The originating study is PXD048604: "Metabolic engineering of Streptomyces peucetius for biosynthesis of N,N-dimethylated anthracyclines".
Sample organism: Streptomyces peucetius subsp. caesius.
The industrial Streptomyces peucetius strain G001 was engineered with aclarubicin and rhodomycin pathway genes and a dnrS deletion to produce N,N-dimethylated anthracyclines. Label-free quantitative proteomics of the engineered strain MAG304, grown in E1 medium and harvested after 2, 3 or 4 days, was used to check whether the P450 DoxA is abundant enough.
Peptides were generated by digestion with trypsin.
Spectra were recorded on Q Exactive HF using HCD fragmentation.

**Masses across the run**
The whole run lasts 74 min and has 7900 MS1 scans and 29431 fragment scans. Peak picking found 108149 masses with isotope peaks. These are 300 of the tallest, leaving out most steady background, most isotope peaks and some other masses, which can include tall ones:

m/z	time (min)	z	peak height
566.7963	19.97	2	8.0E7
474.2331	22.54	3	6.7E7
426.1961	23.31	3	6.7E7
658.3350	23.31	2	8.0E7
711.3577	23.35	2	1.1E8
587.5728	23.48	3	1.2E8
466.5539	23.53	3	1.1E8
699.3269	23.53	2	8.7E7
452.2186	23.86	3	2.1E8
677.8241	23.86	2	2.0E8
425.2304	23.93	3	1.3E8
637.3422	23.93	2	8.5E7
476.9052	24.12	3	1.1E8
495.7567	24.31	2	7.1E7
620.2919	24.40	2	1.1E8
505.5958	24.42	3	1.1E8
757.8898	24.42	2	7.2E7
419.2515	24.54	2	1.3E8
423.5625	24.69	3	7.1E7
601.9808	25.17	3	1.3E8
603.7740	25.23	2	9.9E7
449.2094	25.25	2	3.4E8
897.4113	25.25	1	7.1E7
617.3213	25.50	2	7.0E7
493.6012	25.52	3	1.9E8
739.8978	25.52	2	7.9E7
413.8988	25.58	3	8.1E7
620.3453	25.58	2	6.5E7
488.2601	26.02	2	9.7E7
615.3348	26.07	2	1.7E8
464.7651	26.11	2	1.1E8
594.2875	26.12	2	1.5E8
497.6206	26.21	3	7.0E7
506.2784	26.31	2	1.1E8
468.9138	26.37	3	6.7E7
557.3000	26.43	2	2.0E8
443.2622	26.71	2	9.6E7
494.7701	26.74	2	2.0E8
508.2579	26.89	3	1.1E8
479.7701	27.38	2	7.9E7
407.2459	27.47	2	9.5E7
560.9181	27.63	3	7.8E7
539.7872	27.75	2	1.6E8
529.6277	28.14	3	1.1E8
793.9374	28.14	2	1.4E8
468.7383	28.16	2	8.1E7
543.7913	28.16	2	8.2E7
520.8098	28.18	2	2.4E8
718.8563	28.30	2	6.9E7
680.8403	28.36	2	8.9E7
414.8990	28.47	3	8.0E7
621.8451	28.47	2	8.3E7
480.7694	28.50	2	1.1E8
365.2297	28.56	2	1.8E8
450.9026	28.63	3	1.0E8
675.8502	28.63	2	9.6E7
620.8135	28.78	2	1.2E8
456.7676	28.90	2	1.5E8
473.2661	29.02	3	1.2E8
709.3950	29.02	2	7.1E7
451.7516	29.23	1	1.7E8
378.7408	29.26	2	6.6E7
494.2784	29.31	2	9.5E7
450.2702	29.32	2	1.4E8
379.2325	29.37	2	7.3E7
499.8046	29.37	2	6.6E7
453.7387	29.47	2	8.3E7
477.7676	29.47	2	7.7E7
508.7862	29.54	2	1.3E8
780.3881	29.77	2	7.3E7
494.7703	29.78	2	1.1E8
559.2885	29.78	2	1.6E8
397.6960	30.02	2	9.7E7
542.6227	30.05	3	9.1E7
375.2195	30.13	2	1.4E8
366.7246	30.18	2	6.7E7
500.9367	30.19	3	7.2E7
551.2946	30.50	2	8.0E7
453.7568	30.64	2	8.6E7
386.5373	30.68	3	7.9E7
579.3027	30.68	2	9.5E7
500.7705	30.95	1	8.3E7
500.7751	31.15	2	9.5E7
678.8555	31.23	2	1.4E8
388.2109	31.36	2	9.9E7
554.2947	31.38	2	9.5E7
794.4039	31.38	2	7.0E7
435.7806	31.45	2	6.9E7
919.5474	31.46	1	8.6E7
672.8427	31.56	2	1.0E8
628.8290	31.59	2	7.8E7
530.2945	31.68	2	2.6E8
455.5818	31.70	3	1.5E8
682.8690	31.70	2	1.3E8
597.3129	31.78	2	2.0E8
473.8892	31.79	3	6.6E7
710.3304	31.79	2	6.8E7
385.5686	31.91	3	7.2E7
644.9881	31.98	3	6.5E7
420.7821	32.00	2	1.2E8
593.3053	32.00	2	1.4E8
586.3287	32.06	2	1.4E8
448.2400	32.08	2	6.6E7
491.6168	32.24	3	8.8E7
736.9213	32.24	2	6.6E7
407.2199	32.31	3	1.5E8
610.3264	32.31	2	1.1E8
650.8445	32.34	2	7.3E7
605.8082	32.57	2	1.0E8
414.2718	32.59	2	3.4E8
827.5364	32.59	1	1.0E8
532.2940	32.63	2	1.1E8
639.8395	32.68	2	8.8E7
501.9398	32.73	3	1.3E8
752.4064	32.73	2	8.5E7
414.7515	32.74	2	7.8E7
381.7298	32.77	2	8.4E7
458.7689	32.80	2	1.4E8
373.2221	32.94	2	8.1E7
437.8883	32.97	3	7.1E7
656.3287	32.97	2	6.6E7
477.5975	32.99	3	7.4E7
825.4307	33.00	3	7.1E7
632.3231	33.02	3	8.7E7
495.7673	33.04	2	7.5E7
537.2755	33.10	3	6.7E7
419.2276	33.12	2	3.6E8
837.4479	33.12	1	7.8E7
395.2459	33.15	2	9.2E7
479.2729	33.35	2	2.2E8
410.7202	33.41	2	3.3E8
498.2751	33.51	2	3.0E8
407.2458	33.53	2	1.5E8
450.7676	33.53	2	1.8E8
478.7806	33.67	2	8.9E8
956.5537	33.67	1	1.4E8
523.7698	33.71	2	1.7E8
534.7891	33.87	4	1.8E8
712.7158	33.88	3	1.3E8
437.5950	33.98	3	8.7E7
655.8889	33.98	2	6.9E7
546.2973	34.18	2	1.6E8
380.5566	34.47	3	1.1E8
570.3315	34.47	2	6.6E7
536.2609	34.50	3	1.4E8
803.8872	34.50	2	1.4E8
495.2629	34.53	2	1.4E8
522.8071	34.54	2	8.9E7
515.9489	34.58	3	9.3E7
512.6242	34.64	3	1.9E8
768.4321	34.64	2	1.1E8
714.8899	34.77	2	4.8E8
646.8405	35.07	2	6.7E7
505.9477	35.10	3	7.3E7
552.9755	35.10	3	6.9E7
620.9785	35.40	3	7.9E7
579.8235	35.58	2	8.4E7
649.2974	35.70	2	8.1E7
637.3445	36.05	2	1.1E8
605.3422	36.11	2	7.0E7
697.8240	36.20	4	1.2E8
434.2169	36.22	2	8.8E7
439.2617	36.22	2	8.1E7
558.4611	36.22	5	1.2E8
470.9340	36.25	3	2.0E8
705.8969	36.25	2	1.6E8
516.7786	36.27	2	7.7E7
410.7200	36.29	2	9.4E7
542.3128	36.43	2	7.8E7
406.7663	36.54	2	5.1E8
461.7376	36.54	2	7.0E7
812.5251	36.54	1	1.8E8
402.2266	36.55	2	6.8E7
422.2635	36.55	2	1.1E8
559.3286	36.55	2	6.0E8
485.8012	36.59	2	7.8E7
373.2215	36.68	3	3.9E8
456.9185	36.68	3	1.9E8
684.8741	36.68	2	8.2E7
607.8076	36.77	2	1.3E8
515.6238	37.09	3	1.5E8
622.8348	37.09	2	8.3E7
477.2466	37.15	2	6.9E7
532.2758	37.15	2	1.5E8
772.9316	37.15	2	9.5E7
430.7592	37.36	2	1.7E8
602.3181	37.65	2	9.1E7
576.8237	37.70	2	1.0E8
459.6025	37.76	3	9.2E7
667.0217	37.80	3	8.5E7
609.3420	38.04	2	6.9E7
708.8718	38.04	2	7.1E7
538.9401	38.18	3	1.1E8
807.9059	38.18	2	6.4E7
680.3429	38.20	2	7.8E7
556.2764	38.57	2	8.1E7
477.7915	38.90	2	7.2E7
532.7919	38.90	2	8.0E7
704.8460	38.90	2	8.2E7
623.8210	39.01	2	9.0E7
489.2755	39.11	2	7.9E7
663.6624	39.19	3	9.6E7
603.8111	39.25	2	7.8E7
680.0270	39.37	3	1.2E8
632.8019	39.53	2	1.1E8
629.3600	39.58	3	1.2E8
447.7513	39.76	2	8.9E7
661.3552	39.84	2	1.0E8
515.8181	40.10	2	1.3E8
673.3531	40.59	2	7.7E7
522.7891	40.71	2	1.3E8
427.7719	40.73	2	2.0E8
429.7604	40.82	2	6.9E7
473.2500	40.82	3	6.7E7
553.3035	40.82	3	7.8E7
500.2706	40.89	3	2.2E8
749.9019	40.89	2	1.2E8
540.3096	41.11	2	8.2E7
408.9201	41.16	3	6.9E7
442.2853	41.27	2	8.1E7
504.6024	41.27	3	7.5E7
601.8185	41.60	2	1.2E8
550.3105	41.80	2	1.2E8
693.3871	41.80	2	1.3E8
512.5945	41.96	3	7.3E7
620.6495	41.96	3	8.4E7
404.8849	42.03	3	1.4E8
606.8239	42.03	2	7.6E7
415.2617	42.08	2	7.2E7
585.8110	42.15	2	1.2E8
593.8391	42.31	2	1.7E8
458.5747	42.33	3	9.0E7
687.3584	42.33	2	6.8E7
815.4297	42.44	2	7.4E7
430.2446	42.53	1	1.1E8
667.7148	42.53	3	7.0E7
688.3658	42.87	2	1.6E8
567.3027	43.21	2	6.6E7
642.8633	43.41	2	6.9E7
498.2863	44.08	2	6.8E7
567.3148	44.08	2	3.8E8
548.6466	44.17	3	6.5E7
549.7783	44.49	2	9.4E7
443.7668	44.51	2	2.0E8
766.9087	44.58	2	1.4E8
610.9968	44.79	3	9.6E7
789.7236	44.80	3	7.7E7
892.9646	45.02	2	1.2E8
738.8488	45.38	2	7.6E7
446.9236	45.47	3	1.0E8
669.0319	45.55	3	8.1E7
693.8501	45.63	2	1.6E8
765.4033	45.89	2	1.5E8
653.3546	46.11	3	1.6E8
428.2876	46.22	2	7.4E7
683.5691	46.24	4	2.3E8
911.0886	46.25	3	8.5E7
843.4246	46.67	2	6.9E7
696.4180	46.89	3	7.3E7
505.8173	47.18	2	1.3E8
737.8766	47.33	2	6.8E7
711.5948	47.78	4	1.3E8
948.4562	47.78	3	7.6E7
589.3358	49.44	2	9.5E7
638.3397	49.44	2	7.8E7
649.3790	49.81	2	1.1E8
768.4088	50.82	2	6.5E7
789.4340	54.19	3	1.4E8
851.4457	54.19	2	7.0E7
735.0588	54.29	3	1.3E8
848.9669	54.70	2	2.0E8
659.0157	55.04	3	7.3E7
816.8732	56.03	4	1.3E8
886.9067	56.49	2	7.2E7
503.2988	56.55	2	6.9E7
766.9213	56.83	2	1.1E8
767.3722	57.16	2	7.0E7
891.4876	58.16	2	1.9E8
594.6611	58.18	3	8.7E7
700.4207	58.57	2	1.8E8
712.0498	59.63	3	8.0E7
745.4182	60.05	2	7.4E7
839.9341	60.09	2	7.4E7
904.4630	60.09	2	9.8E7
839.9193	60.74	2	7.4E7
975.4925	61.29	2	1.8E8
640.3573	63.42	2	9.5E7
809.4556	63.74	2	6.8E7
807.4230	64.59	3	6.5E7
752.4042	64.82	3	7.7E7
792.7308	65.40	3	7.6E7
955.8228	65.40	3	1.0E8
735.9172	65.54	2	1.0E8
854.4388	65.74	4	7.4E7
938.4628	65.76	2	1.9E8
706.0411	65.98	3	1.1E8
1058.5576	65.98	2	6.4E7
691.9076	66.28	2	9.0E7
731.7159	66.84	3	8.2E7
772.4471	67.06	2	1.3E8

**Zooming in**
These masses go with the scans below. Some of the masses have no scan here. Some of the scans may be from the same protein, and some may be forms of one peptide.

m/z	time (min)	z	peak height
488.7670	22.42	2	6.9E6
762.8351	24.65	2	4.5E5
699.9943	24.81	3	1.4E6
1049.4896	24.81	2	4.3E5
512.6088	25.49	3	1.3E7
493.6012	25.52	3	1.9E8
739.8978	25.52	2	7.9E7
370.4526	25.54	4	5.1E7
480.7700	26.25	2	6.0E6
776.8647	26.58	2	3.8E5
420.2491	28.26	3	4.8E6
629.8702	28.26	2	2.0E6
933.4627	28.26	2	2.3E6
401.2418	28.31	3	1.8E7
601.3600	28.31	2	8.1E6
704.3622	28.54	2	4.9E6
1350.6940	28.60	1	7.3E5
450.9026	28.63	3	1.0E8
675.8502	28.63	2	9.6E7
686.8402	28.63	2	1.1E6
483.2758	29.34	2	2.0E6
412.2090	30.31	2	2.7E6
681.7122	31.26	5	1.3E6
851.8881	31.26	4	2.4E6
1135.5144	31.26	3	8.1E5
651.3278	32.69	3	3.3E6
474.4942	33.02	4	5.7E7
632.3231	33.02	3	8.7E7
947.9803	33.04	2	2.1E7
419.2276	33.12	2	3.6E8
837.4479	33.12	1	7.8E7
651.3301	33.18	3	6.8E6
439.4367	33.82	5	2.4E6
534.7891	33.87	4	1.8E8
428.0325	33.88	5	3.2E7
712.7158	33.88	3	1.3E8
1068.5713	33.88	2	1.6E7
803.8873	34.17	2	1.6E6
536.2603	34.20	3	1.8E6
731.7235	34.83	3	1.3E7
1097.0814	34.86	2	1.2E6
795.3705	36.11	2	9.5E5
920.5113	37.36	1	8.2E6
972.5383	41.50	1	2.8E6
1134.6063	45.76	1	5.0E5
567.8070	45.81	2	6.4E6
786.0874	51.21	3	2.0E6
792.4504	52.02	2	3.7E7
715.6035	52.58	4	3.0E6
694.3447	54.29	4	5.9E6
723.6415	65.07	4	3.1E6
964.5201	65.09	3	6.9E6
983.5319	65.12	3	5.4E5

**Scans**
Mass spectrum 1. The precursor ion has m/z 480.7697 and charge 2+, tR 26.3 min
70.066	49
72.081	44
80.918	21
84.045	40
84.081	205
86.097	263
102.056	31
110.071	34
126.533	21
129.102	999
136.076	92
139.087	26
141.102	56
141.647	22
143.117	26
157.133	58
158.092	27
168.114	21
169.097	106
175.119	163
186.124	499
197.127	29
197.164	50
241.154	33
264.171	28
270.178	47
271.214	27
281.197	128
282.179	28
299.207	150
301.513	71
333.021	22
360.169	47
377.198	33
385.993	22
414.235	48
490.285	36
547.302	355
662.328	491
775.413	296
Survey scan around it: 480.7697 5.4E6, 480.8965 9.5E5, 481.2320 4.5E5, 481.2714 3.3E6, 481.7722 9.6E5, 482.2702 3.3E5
Possible identities:
#1 GKLDGIAMR: high
Fragment matches:
mz,ion
84.081,immonium K-NH3
86.097,immonium L/I
158.092,y1-NH3
168.114,b2-H2O
169.097,b2-NH3
175.119,y1
186.124,b2
271.214,a3
281.197,b3-H2O
282.179,b3-NH3
299.207,b3
360.169,y3-NH3
377.198,y3
414.235,b4
490.285,y4
547.302,y5
662.328,y6
775.413,y7

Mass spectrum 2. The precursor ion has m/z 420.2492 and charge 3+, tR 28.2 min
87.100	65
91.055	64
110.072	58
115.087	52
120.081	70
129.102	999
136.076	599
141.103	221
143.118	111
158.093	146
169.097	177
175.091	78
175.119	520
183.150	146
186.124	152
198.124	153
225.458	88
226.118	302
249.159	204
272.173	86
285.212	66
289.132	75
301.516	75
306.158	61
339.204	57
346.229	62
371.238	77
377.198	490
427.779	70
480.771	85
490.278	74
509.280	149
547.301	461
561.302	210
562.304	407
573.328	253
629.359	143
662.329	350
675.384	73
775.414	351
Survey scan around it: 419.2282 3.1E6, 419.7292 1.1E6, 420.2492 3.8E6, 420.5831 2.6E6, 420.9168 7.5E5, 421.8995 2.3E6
Against scan 1, the neutral mass is about 298.20 Da heavier. Shared peaks include scan 1's y1, y3, y4, y5, y6 and y7.
Possible identities:
#1 LKGK[Carbamidomethyl]LDGIAMR: low
#2 LK[Carbamidomethyl]GKLDGIAMR: very low
#3 [Carbamidomethyl]-LKGKLDGIAMR: very low
Fragment matches (first sequence):
mz,ion
141.103,b3-H2O(2+)
158.093,y1-NH3
175.119,y1
186.124,internal KG
289.132,y2-NH3
306.158,y2
371.238,internal KGK[Carbamidomethyl]
377.198,y3
480.771,y8(2+)
490.278,y4
509.280,y9(2+)
547.301,y5
573.328,y10(2+)
662.329,y6
775.414,y7

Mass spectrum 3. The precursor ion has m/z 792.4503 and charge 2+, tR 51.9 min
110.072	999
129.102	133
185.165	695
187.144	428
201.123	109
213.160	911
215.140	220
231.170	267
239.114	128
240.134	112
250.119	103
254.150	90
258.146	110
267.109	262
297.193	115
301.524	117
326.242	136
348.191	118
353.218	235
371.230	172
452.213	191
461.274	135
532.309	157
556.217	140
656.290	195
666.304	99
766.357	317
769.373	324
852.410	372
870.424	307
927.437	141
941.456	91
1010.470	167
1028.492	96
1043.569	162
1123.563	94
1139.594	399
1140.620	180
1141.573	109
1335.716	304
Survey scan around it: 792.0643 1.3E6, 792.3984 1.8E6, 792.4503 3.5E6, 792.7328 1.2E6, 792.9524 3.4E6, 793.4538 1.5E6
Possible identities:
#1 VLISAPAKDEDITIV: medium
Fragment matches:
mz,ion
185.165,a2
213.160,b2
231.170,y2
240.134,internal APA
297.193,internal PAK
326.242,b3
656.290,internal PAKDED
1139.594,b11
1335.716,b13-H2O

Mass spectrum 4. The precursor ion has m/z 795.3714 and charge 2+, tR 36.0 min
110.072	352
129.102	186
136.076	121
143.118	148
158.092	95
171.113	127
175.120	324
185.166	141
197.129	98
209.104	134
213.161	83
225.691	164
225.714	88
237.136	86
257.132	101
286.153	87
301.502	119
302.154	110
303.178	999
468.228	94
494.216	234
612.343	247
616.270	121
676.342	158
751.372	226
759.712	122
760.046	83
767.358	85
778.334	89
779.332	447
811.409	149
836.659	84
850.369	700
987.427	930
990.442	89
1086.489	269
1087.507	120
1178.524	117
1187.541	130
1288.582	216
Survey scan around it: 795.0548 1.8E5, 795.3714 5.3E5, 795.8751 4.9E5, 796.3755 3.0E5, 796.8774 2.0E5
Possible identities:
#1 GLMTTVHAYTN[Ammonia-loss]DQR: medium
Fragment matches:
mz,ion
110.072,immonium H
136.076,immonium Y
143.118,a2
158.092,y1-NH3
171.113,b2
175.120,y1
209.104,internal HA
237.136,internal VH
286.153,y2-NH3
302.154,b3
303.178,y2
494.216,y8(2+)
616.270,y5
779.332,y6
811.409,b8
850.369,y7
987.427,y8
1086.489,y9
1187.541,y10
1288.582,y11

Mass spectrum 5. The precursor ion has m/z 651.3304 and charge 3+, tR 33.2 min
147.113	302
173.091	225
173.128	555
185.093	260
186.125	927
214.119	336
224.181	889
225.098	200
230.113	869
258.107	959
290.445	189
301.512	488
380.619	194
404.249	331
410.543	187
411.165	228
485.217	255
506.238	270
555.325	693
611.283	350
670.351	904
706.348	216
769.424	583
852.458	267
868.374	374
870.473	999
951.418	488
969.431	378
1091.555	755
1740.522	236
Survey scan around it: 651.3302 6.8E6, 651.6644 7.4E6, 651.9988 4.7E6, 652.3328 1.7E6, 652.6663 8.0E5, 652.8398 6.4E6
Possible identities:
#1 [Carbamidomethyl]-AEVSHTADTITVDGHTIK: very low
#2 AE[Carbamidomethyl]VSHTADTITVDGHTIK: very low
Fragment matches (first sequence):
mz,ion
147.113,y1
173.091,internal TA
225.098,internal SH
230.113,a2
258.107,b2
411.165,internal DGHT
485.217,b9(2+)
555.325,y5
670.351,y6
769.424,y7
852.458,y8-H2O
868.374,b8
870.473,y8
951.418,b9-H2O
969.431,b9

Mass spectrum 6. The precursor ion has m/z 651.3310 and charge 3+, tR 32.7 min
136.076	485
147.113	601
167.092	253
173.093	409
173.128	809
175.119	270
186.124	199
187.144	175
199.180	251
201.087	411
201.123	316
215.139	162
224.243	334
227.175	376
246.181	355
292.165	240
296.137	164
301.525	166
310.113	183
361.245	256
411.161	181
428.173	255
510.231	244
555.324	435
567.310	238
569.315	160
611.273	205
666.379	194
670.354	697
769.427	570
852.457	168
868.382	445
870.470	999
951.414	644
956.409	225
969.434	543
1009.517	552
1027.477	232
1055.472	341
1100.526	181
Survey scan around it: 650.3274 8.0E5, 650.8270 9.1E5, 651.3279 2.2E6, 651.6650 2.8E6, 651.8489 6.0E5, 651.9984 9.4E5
Possible identities:
#1 AEVSH[Carbamidomethyl]TADTITVDGHTIK: low
#2 AEVSHTAD[Carbamidomethyl]TITVDGHTIK: very low
Fragment matches (first sequence):
mz,ion
147.113,y1
173.093,a2
173.128,internal TV-CO
187.144,internal TI-CO
201.087,b2
201.123,internal TV
215.139,internal TI
296.137,internal H[Carbamidomethyl]T
310.113,internal DGH
361.245,y3
411.161,internal DGHT
510.231,internal EVSH[Carbamidomethyl]
555.324,y5
670.354,y6
769.427,y7
852.457,y8-H2O
868.382,b8
870.470,y8
951.414,b9-H2O
969.434,b9

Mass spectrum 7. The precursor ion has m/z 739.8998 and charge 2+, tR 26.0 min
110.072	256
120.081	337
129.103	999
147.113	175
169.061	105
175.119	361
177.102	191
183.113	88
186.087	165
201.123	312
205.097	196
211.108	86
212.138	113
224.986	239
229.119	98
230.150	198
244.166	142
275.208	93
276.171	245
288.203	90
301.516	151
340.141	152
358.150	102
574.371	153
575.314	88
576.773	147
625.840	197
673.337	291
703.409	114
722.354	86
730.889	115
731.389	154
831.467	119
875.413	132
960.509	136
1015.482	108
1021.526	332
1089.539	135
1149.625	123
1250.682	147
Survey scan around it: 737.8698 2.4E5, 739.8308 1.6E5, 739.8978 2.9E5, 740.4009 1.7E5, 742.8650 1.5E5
Possible identities:
#1 EVTKDEVNAAFKK: fairly high
Fragment matches:
mz,ion
120.081,immonium F
129.103,y1-H2O
147.113,y1
201.123,a2
211.108,b2-H2O
229.119,b2
275.208,y2
575.314,y10(2+)
625.840,y11(2+)
730.889,parent-H2O(2+)
731.389,parent-NH3(2+)
1021.526,y9
1149.625,y10
1250.682,y11

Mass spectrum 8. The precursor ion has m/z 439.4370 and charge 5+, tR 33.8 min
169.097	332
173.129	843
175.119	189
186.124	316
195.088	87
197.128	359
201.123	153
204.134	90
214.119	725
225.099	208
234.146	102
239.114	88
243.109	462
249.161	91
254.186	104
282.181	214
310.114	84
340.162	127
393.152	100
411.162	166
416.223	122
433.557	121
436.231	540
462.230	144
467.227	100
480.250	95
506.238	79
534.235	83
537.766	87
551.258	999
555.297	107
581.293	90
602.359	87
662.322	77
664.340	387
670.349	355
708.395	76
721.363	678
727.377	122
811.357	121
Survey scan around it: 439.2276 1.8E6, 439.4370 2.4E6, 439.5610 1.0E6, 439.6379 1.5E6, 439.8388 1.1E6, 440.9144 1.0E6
Possible identities:
#1 LK[Carbamidomethyl]AEVSHTADTITVDGHTIK: very low
#2 [Carbamidomethyl]-LKAEVSHTADTITVDGHTIK: very low
Fragment matches (first sequence):
mz,ion
282.181,b2-NH3
670.349,y6

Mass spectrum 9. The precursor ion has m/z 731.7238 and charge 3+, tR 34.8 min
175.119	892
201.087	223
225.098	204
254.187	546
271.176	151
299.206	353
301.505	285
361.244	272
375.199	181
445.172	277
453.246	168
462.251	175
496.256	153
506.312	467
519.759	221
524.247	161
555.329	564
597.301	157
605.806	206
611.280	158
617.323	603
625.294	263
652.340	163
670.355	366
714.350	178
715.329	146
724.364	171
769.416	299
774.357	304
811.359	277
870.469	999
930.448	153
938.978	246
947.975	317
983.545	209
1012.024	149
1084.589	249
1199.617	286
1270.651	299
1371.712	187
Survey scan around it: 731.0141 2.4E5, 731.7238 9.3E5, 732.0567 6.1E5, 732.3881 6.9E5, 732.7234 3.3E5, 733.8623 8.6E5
Possible identities:
#1 [Carbamidomethyl]-LKAEVSHTADTITVDGHTIK: medium
#2 LK[Carbamidomethyl]AEVSHTADTITVDGHTIK: very low
Fragment matches (first sequence):
mz,ion
201.087,internal AE
225.098,internal SH
299.206,b2
361.244,y3
453.246,b8-H2O(2+)
462.251,b8(2+)
555.329,y5
597.301,b11-NH3(2+)
605.806,b11(2+)
652.340,y6-H2O
670.355,y6
769.416,y7
870.469,y8
938.978,y18-H2O(2+)
947.975,y18(2+)
983.545,y9
1012.024,y19(2+)
1084.589,y10
1199.617,y11
1270.651,y12
1371.712,y13

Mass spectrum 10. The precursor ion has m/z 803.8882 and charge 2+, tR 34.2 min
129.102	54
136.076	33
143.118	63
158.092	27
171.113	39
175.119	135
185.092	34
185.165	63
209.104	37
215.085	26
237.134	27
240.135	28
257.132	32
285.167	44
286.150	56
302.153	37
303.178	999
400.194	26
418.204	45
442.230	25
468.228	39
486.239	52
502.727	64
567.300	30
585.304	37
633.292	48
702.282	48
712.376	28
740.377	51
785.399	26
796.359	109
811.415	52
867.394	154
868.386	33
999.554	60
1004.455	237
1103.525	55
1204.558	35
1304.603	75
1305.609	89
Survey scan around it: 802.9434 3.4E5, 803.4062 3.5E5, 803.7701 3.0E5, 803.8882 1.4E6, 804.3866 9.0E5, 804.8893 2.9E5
Possible identities:
#1 GLMTTVHAYTNDQR: high
Fragment matches:
mz,ion
136.076,immonium Y
143.118,a2
158.092,y1-NH3
171.113,b2
175.119,y1
209.104,internal HA
237.134,internal VH
285.167,y2-H2O
286.150,y2-NH3
302.153,b3
303.178,y2
400.194,y3-H2O
418.204,y3
486.239,b5-H2O
502.727,y8(2+)
585.304,b6-H2O
633.292,y5
712.376,a7
740.377,b7
796.359,y6
811.415,b8
867.394,y7
1004.455,y8
1103.525,y9
1204.558,y10
1304.603,b12
1305.609,y11

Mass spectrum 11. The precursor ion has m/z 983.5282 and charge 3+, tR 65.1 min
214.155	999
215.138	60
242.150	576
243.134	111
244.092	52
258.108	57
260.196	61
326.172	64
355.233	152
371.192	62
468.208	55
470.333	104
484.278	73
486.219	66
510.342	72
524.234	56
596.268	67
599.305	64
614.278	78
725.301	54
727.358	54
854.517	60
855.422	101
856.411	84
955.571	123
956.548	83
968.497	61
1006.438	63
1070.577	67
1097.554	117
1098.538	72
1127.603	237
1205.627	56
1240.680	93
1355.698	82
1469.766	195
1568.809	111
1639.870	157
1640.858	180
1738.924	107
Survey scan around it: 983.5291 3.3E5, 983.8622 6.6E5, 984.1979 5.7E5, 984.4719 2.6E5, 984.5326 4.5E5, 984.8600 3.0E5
Possible identities:
#1 [Carbamidomethyl]-ALLEQGADIEIVAVNDLGDTATTAHLLK: medium
Fragment matches:
mz,ion
214.155,a2
215.138,internal LE-CO
242.150,b2
243.134,internal LE
244.092,internal GAD
258.108,internal EQ
260.196,y2
355.233,b3
371.192,internal LEQ
484.278,b4
510.342,y4
854.517,y8
855.422,b8
955.571,y9
968.497,b9
1070.577,y10
1097.554,b10
1127.603,y11
1240.680,y12
1355.698,y13
1469.766,y14
1568.809,y15
1639.870,y16
1738.924,y17

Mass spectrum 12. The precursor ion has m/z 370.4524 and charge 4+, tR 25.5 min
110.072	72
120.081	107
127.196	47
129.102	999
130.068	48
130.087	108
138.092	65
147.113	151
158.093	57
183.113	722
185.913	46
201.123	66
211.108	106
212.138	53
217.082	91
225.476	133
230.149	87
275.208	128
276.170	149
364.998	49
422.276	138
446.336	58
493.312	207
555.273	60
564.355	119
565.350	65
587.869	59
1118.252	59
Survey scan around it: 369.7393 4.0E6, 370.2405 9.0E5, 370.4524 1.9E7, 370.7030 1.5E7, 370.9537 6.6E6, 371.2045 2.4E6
Possible identities:
#1 EVTKDEVNAAFKK: fairly high
Fragment matches:
mz,ion
120.081,immonium F
129.102,y1-H2O
130.087,y1-NH3
147.113,y1
201.123,a2
211.108,b2-H2O
275.208,y2
422.276,y3
493.312,y4
555.273,b5-H2O
564.355,y5

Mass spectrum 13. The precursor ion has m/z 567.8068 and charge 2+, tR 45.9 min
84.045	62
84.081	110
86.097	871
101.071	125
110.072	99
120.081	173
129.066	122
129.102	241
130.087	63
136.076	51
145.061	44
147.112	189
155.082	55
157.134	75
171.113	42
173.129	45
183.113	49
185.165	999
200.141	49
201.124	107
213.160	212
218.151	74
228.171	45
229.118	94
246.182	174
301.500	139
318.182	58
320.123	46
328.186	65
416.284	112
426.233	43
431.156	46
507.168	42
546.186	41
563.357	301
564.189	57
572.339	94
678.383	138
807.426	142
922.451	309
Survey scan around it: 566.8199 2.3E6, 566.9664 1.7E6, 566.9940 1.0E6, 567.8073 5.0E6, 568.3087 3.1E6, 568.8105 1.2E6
Possible identities:
#1 VLDEN[Deamidated]FGIVK: high
Fragment matches:
mz,ion
84.045,immonium E-H2O
84.081,immonium K-NH3
86.097,immonium L/I
120.081,immonium F
129.102,y1-H2O
130.087,y1-NH3
147.112,y1
171.113,internal GI
185.165,a2
201.124,internal LD-CO
213.160,b2
228.171,y2-H2O
229.118,internal LD
246.182,y2
318.182,internal FGI
320.123,internal N[Deamidated]FG
328.186,b3
416.284,y4
507.168,internal DEN[Deamidated]F
563.357,y5
678.383,y6
807.426,y7
922.451,y8

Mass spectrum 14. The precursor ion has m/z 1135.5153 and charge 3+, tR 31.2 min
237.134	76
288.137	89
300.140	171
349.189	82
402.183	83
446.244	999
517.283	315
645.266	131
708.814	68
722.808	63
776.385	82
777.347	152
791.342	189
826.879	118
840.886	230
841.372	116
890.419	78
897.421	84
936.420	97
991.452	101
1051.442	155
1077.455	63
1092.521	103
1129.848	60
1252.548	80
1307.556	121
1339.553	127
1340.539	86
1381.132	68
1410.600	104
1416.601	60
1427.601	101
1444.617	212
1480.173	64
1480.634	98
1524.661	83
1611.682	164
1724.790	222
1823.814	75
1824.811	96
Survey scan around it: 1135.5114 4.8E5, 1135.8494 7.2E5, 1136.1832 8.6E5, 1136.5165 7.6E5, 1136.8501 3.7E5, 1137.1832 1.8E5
Possible identities:
#1 MGVNQDKYDAANHHVISNASC[Carbamidomethyl]TTNC[Carbamidomethyl]VAPMAK: high
Fragment matches:
mz,ion
237.134,internal HV
288.137,b3
349.189,y3
402.183,b4
446.244,y4
517.283,y5
645.266,b6
722.808,b13(2+)
776.385,y7
791.342,b14(2+)
840.886,b15(2+)
890.419,y8
897.421,b16(2+)
936.420,b8
991.452,y9
1051.442,b9
1092.521,y10
1129.848,parent-NH3(3+)
1252.548,y11
1307.556,b12
1410.600,y13
1427.601,b13-NH3
1444.617,b13
1480.173,b27(2+)
1524.661,y14
1611.682,y15
1724.790,y16
1823.814,y17
1824.811,y17 13C

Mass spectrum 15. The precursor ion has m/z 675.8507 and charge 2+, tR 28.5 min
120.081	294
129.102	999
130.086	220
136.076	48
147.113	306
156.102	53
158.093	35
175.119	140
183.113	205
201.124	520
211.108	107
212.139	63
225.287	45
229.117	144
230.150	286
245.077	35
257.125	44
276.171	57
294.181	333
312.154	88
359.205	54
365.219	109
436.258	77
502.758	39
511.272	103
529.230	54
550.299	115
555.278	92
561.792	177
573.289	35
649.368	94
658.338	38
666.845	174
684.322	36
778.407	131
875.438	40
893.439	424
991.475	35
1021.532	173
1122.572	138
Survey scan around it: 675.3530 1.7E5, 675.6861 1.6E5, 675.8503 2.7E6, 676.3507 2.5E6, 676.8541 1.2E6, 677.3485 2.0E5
Compared with scan 12, the neutral mass is about 128.09 Da lighter. Recurring here: that scan's y1. Moved by the same mass: that scan's y3 to 294.181 (y2 here), y4 to 365.219 (y3 here), y5 to 436.258 (y4 here).
Possible identities:
#1 EVTKDEVNAAFK: high
Fragment matches:
mz,ion
120.081,immonium F
129.102,y1-H2O
130.086,y1-NH3
147.113,y1
201.124,a2
211.108,b2-H2O
212.139,internal TK-H2O
229.117,b2
230.150,internal TK
245.077,internal DE
257.125,internal NAA
276.171,y2-H2O
294.181,y2
312.154,b3-H2O
365.219,y3
436.258,y4
502.758,y9-NH3(2+)
511.272,y9(2+)
550.299,y5
555.278,b5-H2O
561.792,y10(2+)
573.289,b5
649.368,y6
666.845,parent-H2O(2+)
684.322,b6-H2O
778.407,y7
893.439,y8
1021.532,y9
1122.572,y10

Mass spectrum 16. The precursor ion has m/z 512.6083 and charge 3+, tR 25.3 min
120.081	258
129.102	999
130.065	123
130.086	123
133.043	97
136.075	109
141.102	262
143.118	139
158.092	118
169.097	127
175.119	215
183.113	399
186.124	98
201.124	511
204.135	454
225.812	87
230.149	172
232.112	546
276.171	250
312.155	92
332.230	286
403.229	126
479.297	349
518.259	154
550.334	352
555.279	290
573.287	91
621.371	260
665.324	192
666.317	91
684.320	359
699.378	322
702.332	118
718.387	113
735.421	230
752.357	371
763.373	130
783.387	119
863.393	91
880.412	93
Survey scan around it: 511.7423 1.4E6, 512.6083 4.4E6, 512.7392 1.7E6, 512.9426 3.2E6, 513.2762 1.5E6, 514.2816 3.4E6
Against scan 12, the neutral mass is about 57.02 Da heavier. Shifted by that mass: scan 12's y2 to 332.230, y3 to 479.297, y4 to 550.334, y5 to 621.371.
Possible identities:
#1 EVTKDEVNAAFK[Carbamidomethyl]K: medium
#2 EVTKDEVNAAFKK[Carbamidomethyl]: very low
Fragment matches (first sequence):
mz,ion
120.081,immonium F
129.102,y1-H2O
130.086,y1-NH3
201.124,a2
312.155,b3-H2O
332.230,y2
479.297,y3
550.334,y4
555.279,b5-H2O
573.287,b5
621.371,y5
684.320,b6-H2O
702.332,b6
718.387,y6-NH3
735.421,y6
783.387,b7-H2O

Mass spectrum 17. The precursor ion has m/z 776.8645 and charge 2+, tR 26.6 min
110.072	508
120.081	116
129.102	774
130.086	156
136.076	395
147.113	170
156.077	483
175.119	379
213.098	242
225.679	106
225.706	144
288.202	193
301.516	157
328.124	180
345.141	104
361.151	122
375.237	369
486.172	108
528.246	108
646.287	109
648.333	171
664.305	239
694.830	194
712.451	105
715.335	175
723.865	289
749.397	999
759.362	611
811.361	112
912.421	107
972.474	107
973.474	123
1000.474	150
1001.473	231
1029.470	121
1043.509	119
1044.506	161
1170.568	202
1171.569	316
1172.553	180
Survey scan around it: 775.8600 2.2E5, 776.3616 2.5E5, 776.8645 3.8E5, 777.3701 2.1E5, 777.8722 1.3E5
Possible identities:
#1 AEVSHTADTITVDGH: high
Fragment matches:
mz,ion
110.072,immonium H
156.077,y1
213.098,y2
328.124,y3
528.246,y5
811.361,b8
912.421,b9
1029.470,y10

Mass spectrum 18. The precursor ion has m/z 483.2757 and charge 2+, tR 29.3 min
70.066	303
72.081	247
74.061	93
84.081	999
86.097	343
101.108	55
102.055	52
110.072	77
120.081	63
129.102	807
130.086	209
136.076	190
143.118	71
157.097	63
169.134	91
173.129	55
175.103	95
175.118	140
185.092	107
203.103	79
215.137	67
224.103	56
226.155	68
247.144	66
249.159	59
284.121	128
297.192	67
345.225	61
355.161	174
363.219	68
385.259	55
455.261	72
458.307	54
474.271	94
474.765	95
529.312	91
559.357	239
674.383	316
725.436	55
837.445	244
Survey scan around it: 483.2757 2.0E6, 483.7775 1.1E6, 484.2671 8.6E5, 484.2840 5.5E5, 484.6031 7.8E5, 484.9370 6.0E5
Possible identities:
#1 KYDTILGR: high
Fragment matches:
mz,ion
74.061,immonium T
84.081,immonium K-NH3
86.097,immonium L/I
101.108,a1
136.076,immonium Y
175.118,y1
345.225,y3
458.307,y4
474.271,parent-H2O(2+)
474.765,parent-NH3(2+)
559.357,y5
674.383,y6
837.445,y7

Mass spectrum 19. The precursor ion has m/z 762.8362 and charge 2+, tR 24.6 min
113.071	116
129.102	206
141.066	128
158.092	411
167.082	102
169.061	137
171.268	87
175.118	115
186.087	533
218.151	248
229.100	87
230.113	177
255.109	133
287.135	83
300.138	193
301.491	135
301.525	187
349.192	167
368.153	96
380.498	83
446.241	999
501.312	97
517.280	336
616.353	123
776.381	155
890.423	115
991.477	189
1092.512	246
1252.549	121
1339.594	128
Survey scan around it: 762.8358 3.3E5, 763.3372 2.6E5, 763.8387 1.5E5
Against scan 14, this peptide measures about 1879.87 Da lighter. Recurring here: scan 14's y3, y4, y5, y7, y8, y10 and y11.
Possible identities:
#1 NASC[Carbamidomethyl]TTNC[Carbamidomethyl]VAPMAK: high
Fragment matches:
mz,ion
129.102,y1-H2O
158.092,a2
169.061,b2-NH3
186.087,b2
218.151,y2
229.100,internal PM
255.109,b3-H2O
300.138,internal APM
349.192,y3
446.241,y4
517.280,y5
616.353,y6
776.381,y7
890.423,y8
991.477,y9
1092.512,y10
1252.549,y11
1339.594,y12

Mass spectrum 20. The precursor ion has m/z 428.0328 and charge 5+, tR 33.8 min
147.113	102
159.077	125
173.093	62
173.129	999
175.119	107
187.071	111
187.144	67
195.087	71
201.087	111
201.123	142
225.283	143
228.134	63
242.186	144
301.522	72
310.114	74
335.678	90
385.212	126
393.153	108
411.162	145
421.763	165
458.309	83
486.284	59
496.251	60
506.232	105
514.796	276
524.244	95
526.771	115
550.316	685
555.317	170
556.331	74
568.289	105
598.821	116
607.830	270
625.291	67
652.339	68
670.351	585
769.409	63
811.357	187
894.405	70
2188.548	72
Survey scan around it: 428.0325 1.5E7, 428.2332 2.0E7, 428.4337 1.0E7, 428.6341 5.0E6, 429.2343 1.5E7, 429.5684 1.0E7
Possible identities:
#1 LKAEVSHTADTITVDGHTIK: fairly high
Fragment matches:
mz,ion
147.113,y1
242.186,b2
310.114,internal DGH
335.678,y6(2+)
385.212,y7(2+)
411.162,internal DGHT
526.771,b10(2+)
555.317,y5
568.289,b11-H2O(2+)
652.339,y6-H2O
670.351,y6
769.409,y7

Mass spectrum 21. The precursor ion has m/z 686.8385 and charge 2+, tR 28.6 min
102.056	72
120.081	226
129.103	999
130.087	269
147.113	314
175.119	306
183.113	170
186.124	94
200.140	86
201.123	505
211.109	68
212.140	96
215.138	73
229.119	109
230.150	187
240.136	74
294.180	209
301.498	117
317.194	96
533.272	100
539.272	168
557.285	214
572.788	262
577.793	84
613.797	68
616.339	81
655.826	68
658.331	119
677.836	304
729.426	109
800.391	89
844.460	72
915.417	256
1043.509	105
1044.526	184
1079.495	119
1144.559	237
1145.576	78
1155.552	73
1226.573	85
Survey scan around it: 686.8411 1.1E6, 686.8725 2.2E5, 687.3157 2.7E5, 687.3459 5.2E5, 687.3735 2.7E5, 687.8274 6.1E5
Against scan 15, this peptide measures about 21.98 Da heavier. Shared peaks include that scan's b2, y1 and y2. Moved by the same mass, divided by the ion's charge: that scan's y7 to 800.391, y8 to 915.417, y9 to 1043.509, y10 to 1144.559, y10(2+) to 572.788.
Possible identities:
#1 EVTKDEVNAAFK and a sodium ion in place of a proton (+21.982 Da), position not fixed by the fragments: fairly high
Fragment matches:
mz,ion
102.056,a1
120.081,immonium F
129.103,y1-H2O
130.087,y1-NH3
147.113,y1
201.123,a2
211.109,b2-H2O
212.140,internal TK-H2O
229.119,b2
230.150,internal TK
294.180,y2
533.272,y5-NH3
572.788,y10(2+)
677.836,parent-H2O(2+)
800.391,y7
915.417,y8
1043.509,y9
1079.495,b10
1144.559,y10
1226.573,b11

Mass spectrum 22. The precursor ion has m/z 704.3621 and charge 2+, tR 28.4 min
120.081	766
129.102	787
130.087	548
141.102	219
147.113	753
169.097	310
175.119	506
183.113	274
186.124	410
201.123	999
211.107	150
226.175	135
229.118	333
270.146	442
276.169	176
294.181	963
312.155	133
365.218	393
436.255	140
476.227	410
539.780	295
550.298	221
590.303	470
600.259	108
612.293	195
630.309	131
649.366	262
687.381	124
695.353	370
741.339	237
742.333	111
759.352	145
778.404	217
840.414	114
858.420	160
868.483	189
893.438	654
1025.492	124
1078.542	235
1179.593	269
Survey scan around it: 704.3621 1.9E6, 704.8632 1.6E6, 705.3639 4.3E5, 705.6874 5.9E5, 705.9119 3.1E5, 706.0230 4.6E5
Against scan 15, the neutral mass is about 57.02 Da heavier. Shared peaks include that scan's y1, y2, y3, y4, y5, y6, y7 and y8. Shifted by that mass, divided by the ion's charge: scan 15's b5 to 630.309, y9(2+) to 539.780, y10 to 1179.593, y10(2+) to 590.303.
Possible identities:
#1 EVTK[Carbamidomethyl]DEVNAAFK: medium
Fragment matches:
mz,ion
120.081,immonium F
129.102,y1-H2O
130.087,y1-NH3
147.113,y1
201.123,a2
211.107,b2-H2O
229.118,b2
276.169,y2-H2O
294.181,y2
312.155,b3-H2O
365.218,y3
436.255,y4
539.780,y9(2+)
550.298,y5
590.303,y10(2+)
612.293,b5-H2O
630.309,b5
649.366,y6
695.353,parent-H2O(2+)
741.339,b6-H2O
759.352,b6
778.404,y7
840.414,b7-H2O
858.420,b7
893.438,y8
1025.492,b9-H2O
1179.593,y10

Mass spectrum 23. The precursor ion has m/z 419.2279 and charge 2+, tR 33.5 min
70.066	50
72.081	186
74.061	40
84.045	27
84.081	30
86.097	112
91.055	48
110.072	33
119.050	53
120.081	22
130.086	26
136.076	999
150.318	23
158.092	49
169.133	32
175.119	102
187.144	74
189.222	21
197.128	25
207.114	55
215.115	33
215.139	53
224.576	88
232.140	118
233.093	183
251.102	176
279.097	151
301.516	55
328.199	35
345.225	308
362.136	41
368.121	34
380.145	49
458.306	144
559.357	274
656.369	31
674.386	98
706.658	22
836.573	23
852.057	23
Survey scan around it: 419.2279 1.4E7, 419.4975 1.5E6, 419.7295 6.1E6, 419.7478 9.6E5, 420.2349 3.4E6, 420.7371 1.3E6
Compared with scan 18, the neutral mass is about 128.10 Da lighter. The peaks in common include that scan's y1, y3, y4, y5 and y6.
Possible identities:
#1 YDTILGR: high
Fragment matches:
mz,ion
74.061,immonium T
86.097,immonium L/I
136.076,immonium Y
158.092,y1-NH3
175.119,y1
187.144,internal TI-CO
197.128,internal TI-H2O
215.115,y2-NH3
215.139,internal TI
232.140,y2
251.102,a2
279.097,b2
328.199,y3-NH3
345.225,y3
362.136,b3-H2O
380.145,b3
458.306,y4
559.357,y5
656.369,y6-H2O
674.386,y6

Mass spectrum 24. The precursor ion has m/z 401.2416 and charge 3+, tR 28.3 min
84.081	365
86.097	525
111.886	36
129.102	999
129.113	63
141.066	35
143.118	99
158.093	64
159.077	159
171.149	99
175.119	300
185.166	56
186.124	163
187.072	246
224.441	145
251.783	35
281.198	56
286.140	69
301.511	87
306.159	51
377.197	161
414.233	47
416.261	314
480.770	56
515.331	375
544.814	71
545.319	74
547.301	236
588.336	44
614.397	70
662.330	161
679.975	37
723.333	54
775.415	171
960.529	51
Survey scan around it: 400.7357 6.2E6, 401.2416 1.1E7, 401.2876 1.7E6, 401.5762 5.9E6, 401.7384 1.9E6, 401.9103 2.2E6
Against scan 1, this peptide measures about 241.18 Da heavier. The peaks in common include that scan's y1, y3, y5, y6 and y7.
Possible identities:
#1 LKGKLDGIAMR: high
Fragment matches:
mz,ion
84.081,immonium K-NH3
86.097,immonium L/I
129.113,immonium R
158.093,y1-NH3
175.119,y1
281.198,b3-H2O
286.140,internal LDG
306.159,y2
377.197,y3
414.233,internal GKLD
480.770,y9(2+)
544.814,y10(2+)
545.319,y10(2+) 13C
547.301,y5
662.330,y6
775.415,y7
960.529,y9

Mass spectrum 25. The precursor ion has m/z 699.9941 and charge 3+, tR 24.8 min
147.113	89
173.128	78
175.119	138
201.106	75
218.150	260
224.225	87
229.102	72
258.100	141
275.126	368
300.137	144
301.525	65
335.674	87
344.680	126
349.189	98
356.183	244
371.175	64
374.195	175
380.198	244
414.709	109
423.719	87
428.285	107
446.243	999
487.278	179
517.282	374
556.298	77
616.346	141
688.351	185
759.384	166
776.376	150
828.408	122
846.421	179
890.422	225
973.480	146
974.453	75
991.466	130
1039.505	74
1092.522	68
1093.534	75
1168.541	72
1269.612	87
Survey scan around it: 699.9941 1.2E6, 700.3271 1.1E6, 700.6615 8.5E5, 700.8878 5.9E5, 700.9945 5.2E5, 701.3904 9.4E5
Against scan 19, the neutral mass is about 573.30 Da heavier. The peaks in common include that scan's y3, y4, y5, y6, y7, y8, y9 and y10. Moved by the same mass: scan 19's b2 to 759.384 (b7 here).
Possible identities:
#1 HHVISNASC[Carbamidomethyl]TTNC[Carbamidomethyl]VAPMAK: high
Fragment matches:
mz,ion
147.113,y1
201.106,internal PM-CO
218.150,y2
229.102,internal PM
275.126,b2
300.137,internal APM
335.674,b6-H2O(2+)
344.680,b6(2+)
349.189,y3
356.183,b3-H2O
371.175,internal APMA
374.195,b3
380.198,b7(2+)
414.709,b8-H2O(2+)
423.719,b8(2+)
446.243,y4
487.278,b4
517.282,y5
556.298,b5-H2O
616.346,y6
688.351,b6
759.384,b7
776.376,y7
828.408,b8-H2O
846.421,b8
890.422,y8
974.453,y9-NH3
991.466,y9
1092.522,y10
1093.534,y10 13C

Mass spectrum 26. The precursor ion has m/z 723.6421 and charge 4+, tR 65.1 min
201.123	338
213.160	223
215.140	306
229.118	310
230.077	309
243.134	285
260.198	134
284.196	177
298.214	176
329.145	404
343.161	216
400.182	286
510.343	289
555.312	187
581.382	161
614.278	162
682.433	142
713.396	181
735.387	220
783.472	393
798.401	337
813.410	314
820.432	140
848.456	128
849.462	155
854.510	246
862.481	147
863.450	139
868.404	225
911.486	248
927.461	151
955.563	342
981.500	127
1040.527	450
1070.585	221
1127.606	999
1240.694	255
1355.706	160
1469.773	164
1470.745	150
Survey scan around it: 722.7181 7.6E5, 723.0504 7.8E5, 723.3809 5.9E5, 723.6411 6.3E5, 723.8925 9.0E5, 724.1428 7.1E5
Possible identities:
#1 ALLEQGADIEIVAVNDLGDTATTAHLLK: high
Fragment matches:
mz,ion
201.123,internal DI-CO
213.160,internal IV
215.140,internal LE-CO
229.118,internal DI
230.077,internal ND
243.134,internal LE
260.198,y2
284.196,internal IVA
298.214,b3
329.145,internal VND
343.161,internal NDL
400.182,internal AVND
510.343,y4
555.312,b5
581.382,y5
682.433,y6
735.387,y14(2+)
783.472,y7
798.401,b8
820.432,y16(2+)
854.510,y8
911.486,b9
955.563,y9
1040.527,b10
1070.585,y10
1127.606,y11
1240.694,y12
1355.706,y13
1469.773,y14

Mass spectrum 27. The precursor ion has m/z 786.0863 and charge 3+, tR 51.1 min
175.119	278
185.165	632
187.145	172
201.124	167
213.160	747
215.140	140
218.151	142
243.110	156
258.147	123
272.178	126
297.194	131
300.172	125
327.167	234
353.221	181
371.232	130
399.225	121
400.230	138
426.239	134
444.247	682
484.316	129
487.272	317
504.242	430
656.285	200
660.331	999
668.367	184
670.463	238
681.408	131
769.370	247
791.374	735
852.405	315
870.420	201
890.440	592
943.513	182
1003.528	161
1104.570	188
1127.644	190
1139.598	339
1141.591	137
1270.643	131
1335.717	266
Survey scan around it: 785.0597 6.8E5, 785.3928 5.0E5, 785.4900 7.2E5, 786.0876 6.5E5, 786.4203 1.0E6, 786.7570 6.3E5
Possible identities:
#1 VLISAPAKDEDITIVMGVNQDK: fairly high
Fragment matches:
mz,ion
185.165,a2
187.145,internal IT-CO
201.124,internal IS
213.160,b2
215.140,internal IT
243.110,internal NQ
297.194,internal PAK
327.167,internal SAPA
484.316,b5
504.242,y4
656.285,internal PAKDED
660.331,y6
668.367,b13-H2O(2+)
791.374,y7
890.440,y8
1003.528,y9
1104.570,y10
1139.598,b11
1335.717,b13-H2O

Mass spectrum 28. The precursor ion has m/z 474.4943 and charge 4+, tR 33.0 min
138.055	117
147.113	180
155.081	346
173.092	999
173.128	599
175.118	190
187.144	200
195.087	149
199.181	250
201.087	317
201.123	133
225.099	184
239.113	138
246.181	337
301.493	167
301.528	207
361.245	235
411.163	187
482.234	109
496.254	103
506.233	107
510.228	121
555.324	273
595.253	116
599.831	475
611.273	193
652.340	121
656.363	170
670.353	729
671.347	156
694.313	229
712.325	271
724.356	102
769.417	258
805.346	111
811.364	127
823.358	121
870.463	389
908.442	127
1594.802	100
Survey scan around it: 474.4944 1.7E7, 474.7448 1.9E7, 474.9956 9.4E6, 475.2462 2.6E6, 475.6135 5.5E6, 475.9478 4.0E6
Against scan 20, the neutral mass is about 241.18 Da lighter. Shared peaks include that scan's y1, y5, y6 and y7.
Possible identities:
#1 AEVSHTADTITVDGHTIK: fairly high
Fragment matches:
mz,ion
147.113,y1
173.092,a2
201.087,b2
361.245,y3
411.163,internal DGHT
506.233,b5-H2O
555.324,y5
652.340,y6-H2O
670.353,y6
769.417,y7
811.364,b8
870.463,y8

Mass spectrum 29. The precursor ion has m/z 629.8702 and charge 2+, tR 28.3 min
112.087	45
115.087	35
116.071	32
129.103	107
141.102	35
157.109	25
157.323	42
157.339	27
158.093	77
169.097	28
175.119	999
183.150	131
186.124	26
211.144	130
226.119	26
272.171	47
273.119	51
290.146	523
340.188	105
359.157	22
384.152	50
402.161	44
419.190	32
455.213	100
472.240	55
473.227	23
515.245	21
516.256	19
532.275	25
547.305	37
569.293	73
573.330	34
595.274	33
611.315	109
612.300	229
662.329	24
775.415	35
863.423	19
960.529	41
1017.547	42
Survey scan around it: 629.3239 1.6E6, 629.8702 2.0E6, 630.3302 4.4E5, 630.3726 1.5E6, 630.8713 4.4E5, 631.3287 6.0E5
Relative to scan 24, this peptide measures about 57.02 Da heavier. Recurring here: that scan's y1, y5, y6 and y7. Shifted by that mass, divided by the ion's charge: scan 24's y9 to 1017.547, y10(2+) to 573.330.
Possible identities:
#1 LKGK[Carbamidomethyl]LDGIAMR: medium
Fragment matches:
mz,ion
112.087,immonium R-NH3
157.109,y1-H2O
158.093,y1-NH3
175.119,y1
547.305,y5
573.330,y10(2+)
662.329,y6
775.415,y7
960.529,y8
1017.547,y9

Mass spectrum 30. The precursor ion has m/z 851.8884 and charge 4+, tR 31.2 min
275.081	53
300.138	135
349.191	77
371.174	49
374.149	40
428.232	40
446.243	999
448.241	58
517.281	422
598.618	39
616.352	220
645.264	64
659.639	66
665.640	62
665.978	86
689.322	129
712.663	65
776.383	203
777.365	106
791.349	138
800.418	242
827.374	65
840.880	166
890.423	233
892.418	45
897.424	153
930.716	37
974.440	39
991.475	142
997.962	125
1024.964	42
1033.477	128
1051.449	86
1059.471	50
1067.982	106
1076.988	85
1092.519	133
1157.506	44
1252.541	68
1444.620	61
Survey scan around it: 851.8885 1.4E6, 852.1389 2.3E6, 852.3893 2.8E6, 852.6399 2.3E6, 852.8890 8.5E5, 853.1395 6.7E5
The same neutral mass as scan 14, in a different charge state and at about the same time. Shared peaks include scan 14's y3, y4, y5, y7, y8, y9, y10 and y11.
Possible identities:
#1 MGVNQDKYDAANHHVISNASC[Carbamidomethyl]TTNC[Carbamidomethyl]VAPMAK: high
Fragment matches:
mz,ion
275.081,internal NC[Carbamidomethyl]
300.138,internal APM
349.191,y3
371.174,internal APMA
374.149,internal NC[Carbamidomethyl]V
428.232,y4-H2O
446.243,y4
517.281,y5
598.618,b16(3+)
616.352,y6
645.264,b6
665.640,b18(3+)
665.978,b18(3+) 13C
689.322,b19(3+)
776.383,y7
791.349,b14(2+)
840.880,b15(2+)
890.423,y8
897.424,b16(2+)
974.440,y9-NH3
991.475,y9
997.962,b18(2+)
1024.964,b19-NH3(2+)
1033.477,b19(2+)
1051.449,b9
1067.982,b20-H2O(2+)
1076.988,b20(2+)
1092.519,y10
1252.541,y11
1444.620,b13

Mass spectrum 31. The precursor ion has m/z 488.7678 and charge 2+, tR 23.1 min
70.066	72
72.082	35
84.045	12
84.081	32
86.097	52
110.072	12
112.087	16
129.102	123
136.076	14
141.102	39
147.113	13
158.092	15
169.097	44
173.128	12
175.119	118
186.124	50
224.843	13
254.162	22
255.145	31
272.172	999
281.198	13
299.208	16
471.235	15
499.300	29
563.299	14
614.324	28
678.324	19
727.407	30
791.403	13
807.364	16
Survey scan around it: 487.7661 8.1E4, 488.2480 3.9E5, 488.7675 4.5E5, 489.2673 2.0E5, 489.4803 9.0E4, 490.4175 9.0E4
Compared with scan 1, this peptide measures about 16.00 Da heavier. The peaks in common include that scan's b2, b3 and y1. Moved by the same mass: scan 1's y5 to 563.299, y6 to 678.324, y7 to 791.403.
Possible identities:
#1 GKLDGIAM[Oxidation]R: high
Fragment matches:
mz,ion
84.081,immonium K-NH3
86.097,immonium L/I
112.087,immonium R-NH3
158.092,y1-NH3
169.097,b2-NH3
175.119,y1
186.124,b2
281.198,b3-H2O
299.208,b3
499.300,y5-CH4SO
563.299,y5
614.324,y6-CH4SO
678.324,y6
727.407,y7-CH4SO
791.403,y7

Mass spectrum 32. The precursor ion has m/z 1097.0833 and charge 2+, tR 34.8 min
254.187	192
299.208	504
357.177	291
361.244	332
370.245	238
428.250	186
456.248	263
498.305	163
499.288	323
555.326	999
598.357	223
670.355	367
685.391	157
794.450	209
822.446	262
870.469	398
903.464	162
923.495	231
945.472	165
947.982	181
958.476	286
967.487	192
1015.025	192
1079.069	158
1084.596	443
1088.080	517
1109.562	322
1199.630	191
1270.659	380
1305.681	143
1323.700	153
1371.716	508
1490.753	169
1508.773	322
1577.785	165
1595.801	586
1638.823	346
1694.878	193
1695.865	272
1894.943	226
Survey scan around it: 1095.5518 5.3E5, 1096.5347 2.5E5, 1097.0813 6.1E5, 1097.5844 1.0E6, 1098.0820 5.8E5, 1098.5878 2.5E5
Against scan 20, this peptide measures about 57.02 Da heavier. Recurring here: scan 20's y5 and y6. Shifted by that mass: scan 20's b2 to 299.208.
Possible identities:
#1 [Carbamidomethyl]-LKAEVSHTADTITVDGHTIK: medium
Fragment matches:
mz,ion
299.208,b2
361.244,y3
370.245,b3
428.250,internal KAEV
498.305,y4
499.288,b4
555.326,y5
598.357,b5
670.355,y6
685.391,b6
794.450,a7
822.446,b7
870.469,y8
903.464,y17-H2O(2+)
923.495,b8
947.982,y18(2+)
958.476,b18-H2O(2+)
967.487,b18(2+)
1015.025,b19-H2O(2+)
1084.596,y10
1088.080,parent-H2O(2+)
1109.562,b10
1199.630,y11
1270.659,y12
1305.681,b12-H2O
1323.700,b12
1371.716,y13
1490.753,y14-H2O
1508.773,y14
1577.785,y15-H2O
1595.801,y15
1638.823,b15
1694.878,y16
1695.865,b16
1894.943,y18

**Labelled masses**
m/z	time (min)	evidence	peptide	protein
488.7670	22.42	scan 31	GKLDGIAM[Oxidation]R	gap
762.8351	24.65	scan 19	NASC[Carbamidomethyl]TTNC[Carbamidomethyl]VAPMAK	gap
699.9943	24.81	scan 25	HHVISNASC[Carbamidomethyl]TTNC[Carbamidomethyl]VAPMAK	gap
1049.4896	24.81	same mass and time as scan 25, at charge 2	HHVISNASC[Carbamidomethyl]TTNC[Carbamidomethyl]VAPMAK	gap
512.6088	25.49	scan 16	EVTKDEVNAAFK[Carbamidomethyl]K (uncertain)	gap, if the peptide is right
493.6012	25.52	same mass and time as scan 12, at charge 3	EVTKDEVNAAFKK	gap
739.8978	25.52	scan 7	EVTKDEVNAAFKK	gap
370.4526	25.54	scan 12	EVTKDEVNAAFKK	gap
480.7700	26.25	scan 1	GKLDGIAMR	gap
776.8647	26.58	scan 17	AEVSHTADTITVDGH	gap
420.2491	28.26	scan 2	LKGK[Carbamidomethyl]LDGIAMR (uncertain)	gap, if the peptide is right
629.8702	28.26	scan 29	LKGK[Carbamidomethyl]LDGIAMR (uncertain)	gap, if the peptide is right
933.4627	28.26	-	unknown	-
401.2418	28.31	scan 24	LKGKLDGIAMR	gap
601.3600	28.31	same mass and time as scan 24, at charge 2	LKGKLDGIAMR	gap
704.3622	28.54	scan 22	EVTK[Carbamidomethyl]DEVNAAFK (uncertain)	gap, if the peptide is right
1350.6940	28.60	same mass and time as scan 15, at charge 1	EVTKDEVNAAFK	gap
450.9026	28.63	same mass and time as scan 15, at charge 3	EVTKDEVNAAFK	gap
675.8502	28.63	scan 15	EVTKDEVNAAFK	gap
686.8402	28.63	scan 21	EVTKDEVNAAFK with a sodium ion in place of a proton (+21.982 Da) (unlocalised)	gap
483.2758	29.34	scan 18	KYDTILGR	gap
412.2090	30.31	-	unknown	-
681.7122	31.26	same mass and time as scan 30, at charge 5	MGVNQDKYDAANHHVISNASC[Carbamidomethyl]TTNC[Carbamidomethyl]VAPMAK	gap
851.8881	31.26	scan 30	MGVNQDKYDAANHHVISNASC[Carbamidomethyl]TTNC[Carbamidomethyl]VAPMAK	gap
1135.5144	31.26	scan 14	MGVNQDKYDAANHHVISNASC[Carbamidomethyl]TTNC[Carbamidomethyl]VAPMAK	gap
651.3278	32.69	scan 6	AEVSH[Carbamidomethyl]TADTITVDGHTIK (uncertain)	gap, if the peptide is right
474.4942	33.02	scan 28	AEVSHTADTITVDGHTIK	gap
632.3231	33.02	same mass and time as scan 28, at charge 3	AEVSHTADTITVDGHTIK	gap
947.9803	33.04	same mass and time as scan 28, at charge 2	AEVSHTADTITVDGHTIK	gap
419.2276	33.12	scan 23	YDTILGR	gap
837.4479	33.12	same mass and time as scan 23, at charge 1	YDTILGR	gap
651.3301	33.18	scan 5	[Carbamidomethyl]-AEVSHTADTITVDGHTIK (only a guess)	gap, if the peptide is right
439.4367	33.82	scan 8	LK[Carbamidomethyl]AEVSHTADTITVDGHTIK (only a guess)	gap, if the peptide is right
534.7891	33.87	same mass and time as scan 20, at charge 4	LKAEVSHTADTITVDGHTIK	gap
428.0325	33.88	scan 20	LKAEVSHTADTITVDGHTIK	gap
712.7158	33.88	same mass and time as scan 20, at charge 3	LKAEVSHTADTITVDGHTIK	gap
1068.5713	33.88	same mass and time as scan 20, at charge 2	LKAEVSHTADTITVDGHTIK	gap
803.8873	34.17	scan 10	GLMTTVHAYTNDQR	gap
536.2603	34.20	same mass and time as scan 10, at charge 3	GLMTTVHAYTNDQR	gap
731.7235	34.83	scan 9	[Carbamidomethyl]-LKAEVSHTADTITVDGHTIK (site uncertain)	gap
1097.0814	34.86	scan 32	[Carbamidomethyl]-LKAEVSHTADTITVDGHTIK (uncertain)	gap, if the peptide is right
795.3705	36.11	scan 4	GLMTTVHAYTN[Ammonia-loss]DQR (uncertain)	gap, if the peptide is right
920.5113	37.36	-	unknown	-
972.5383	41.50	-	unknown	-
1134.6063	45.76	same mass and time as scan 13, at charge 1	VLDEN[Deamidated]FGIVK	gap
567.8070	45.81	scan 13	VLDEN[Deamidated]FGIVK	gap
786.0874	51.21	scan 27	VLISAPAKDEDITIVMGVNQDK	gap
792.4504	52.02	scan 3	VLISAPAKDEDITIV (uncertain)	gap, if the peptide is right
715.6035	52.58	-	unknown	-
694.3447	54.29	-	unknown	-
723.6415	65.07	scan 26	ALLEQGADIEIVAVNDLGDTATTAHLLK	gap
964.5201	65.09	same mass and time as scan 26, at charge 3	ALLEQGADIEIVAVNDLGDTATTAHLLK	gap
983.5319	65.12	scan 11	[Carbamidomethyl]-ALLEQGADIEIVAVNDLGDTATTAHLLK (uncertain)	gap, if the peptide is right

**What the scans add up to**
- Scans 1, 7, 9, 10, 12, 13, 14, 15, 17, 18, 19, 20, 21, 23, 24, 25, 26, 27, 28, 30 and 31: 16 peptides of Type I glyceraldehyde-3-phosphate dehydrogenase (gap, A0ABY6I3E6). These scans cover residues 20-74, 118-187, 224-234 and 252-264 of its 336 residues. Scans 2, 3, 4, 5, 6, 8, 11, 16, 22, 29 and 32 may belong here too.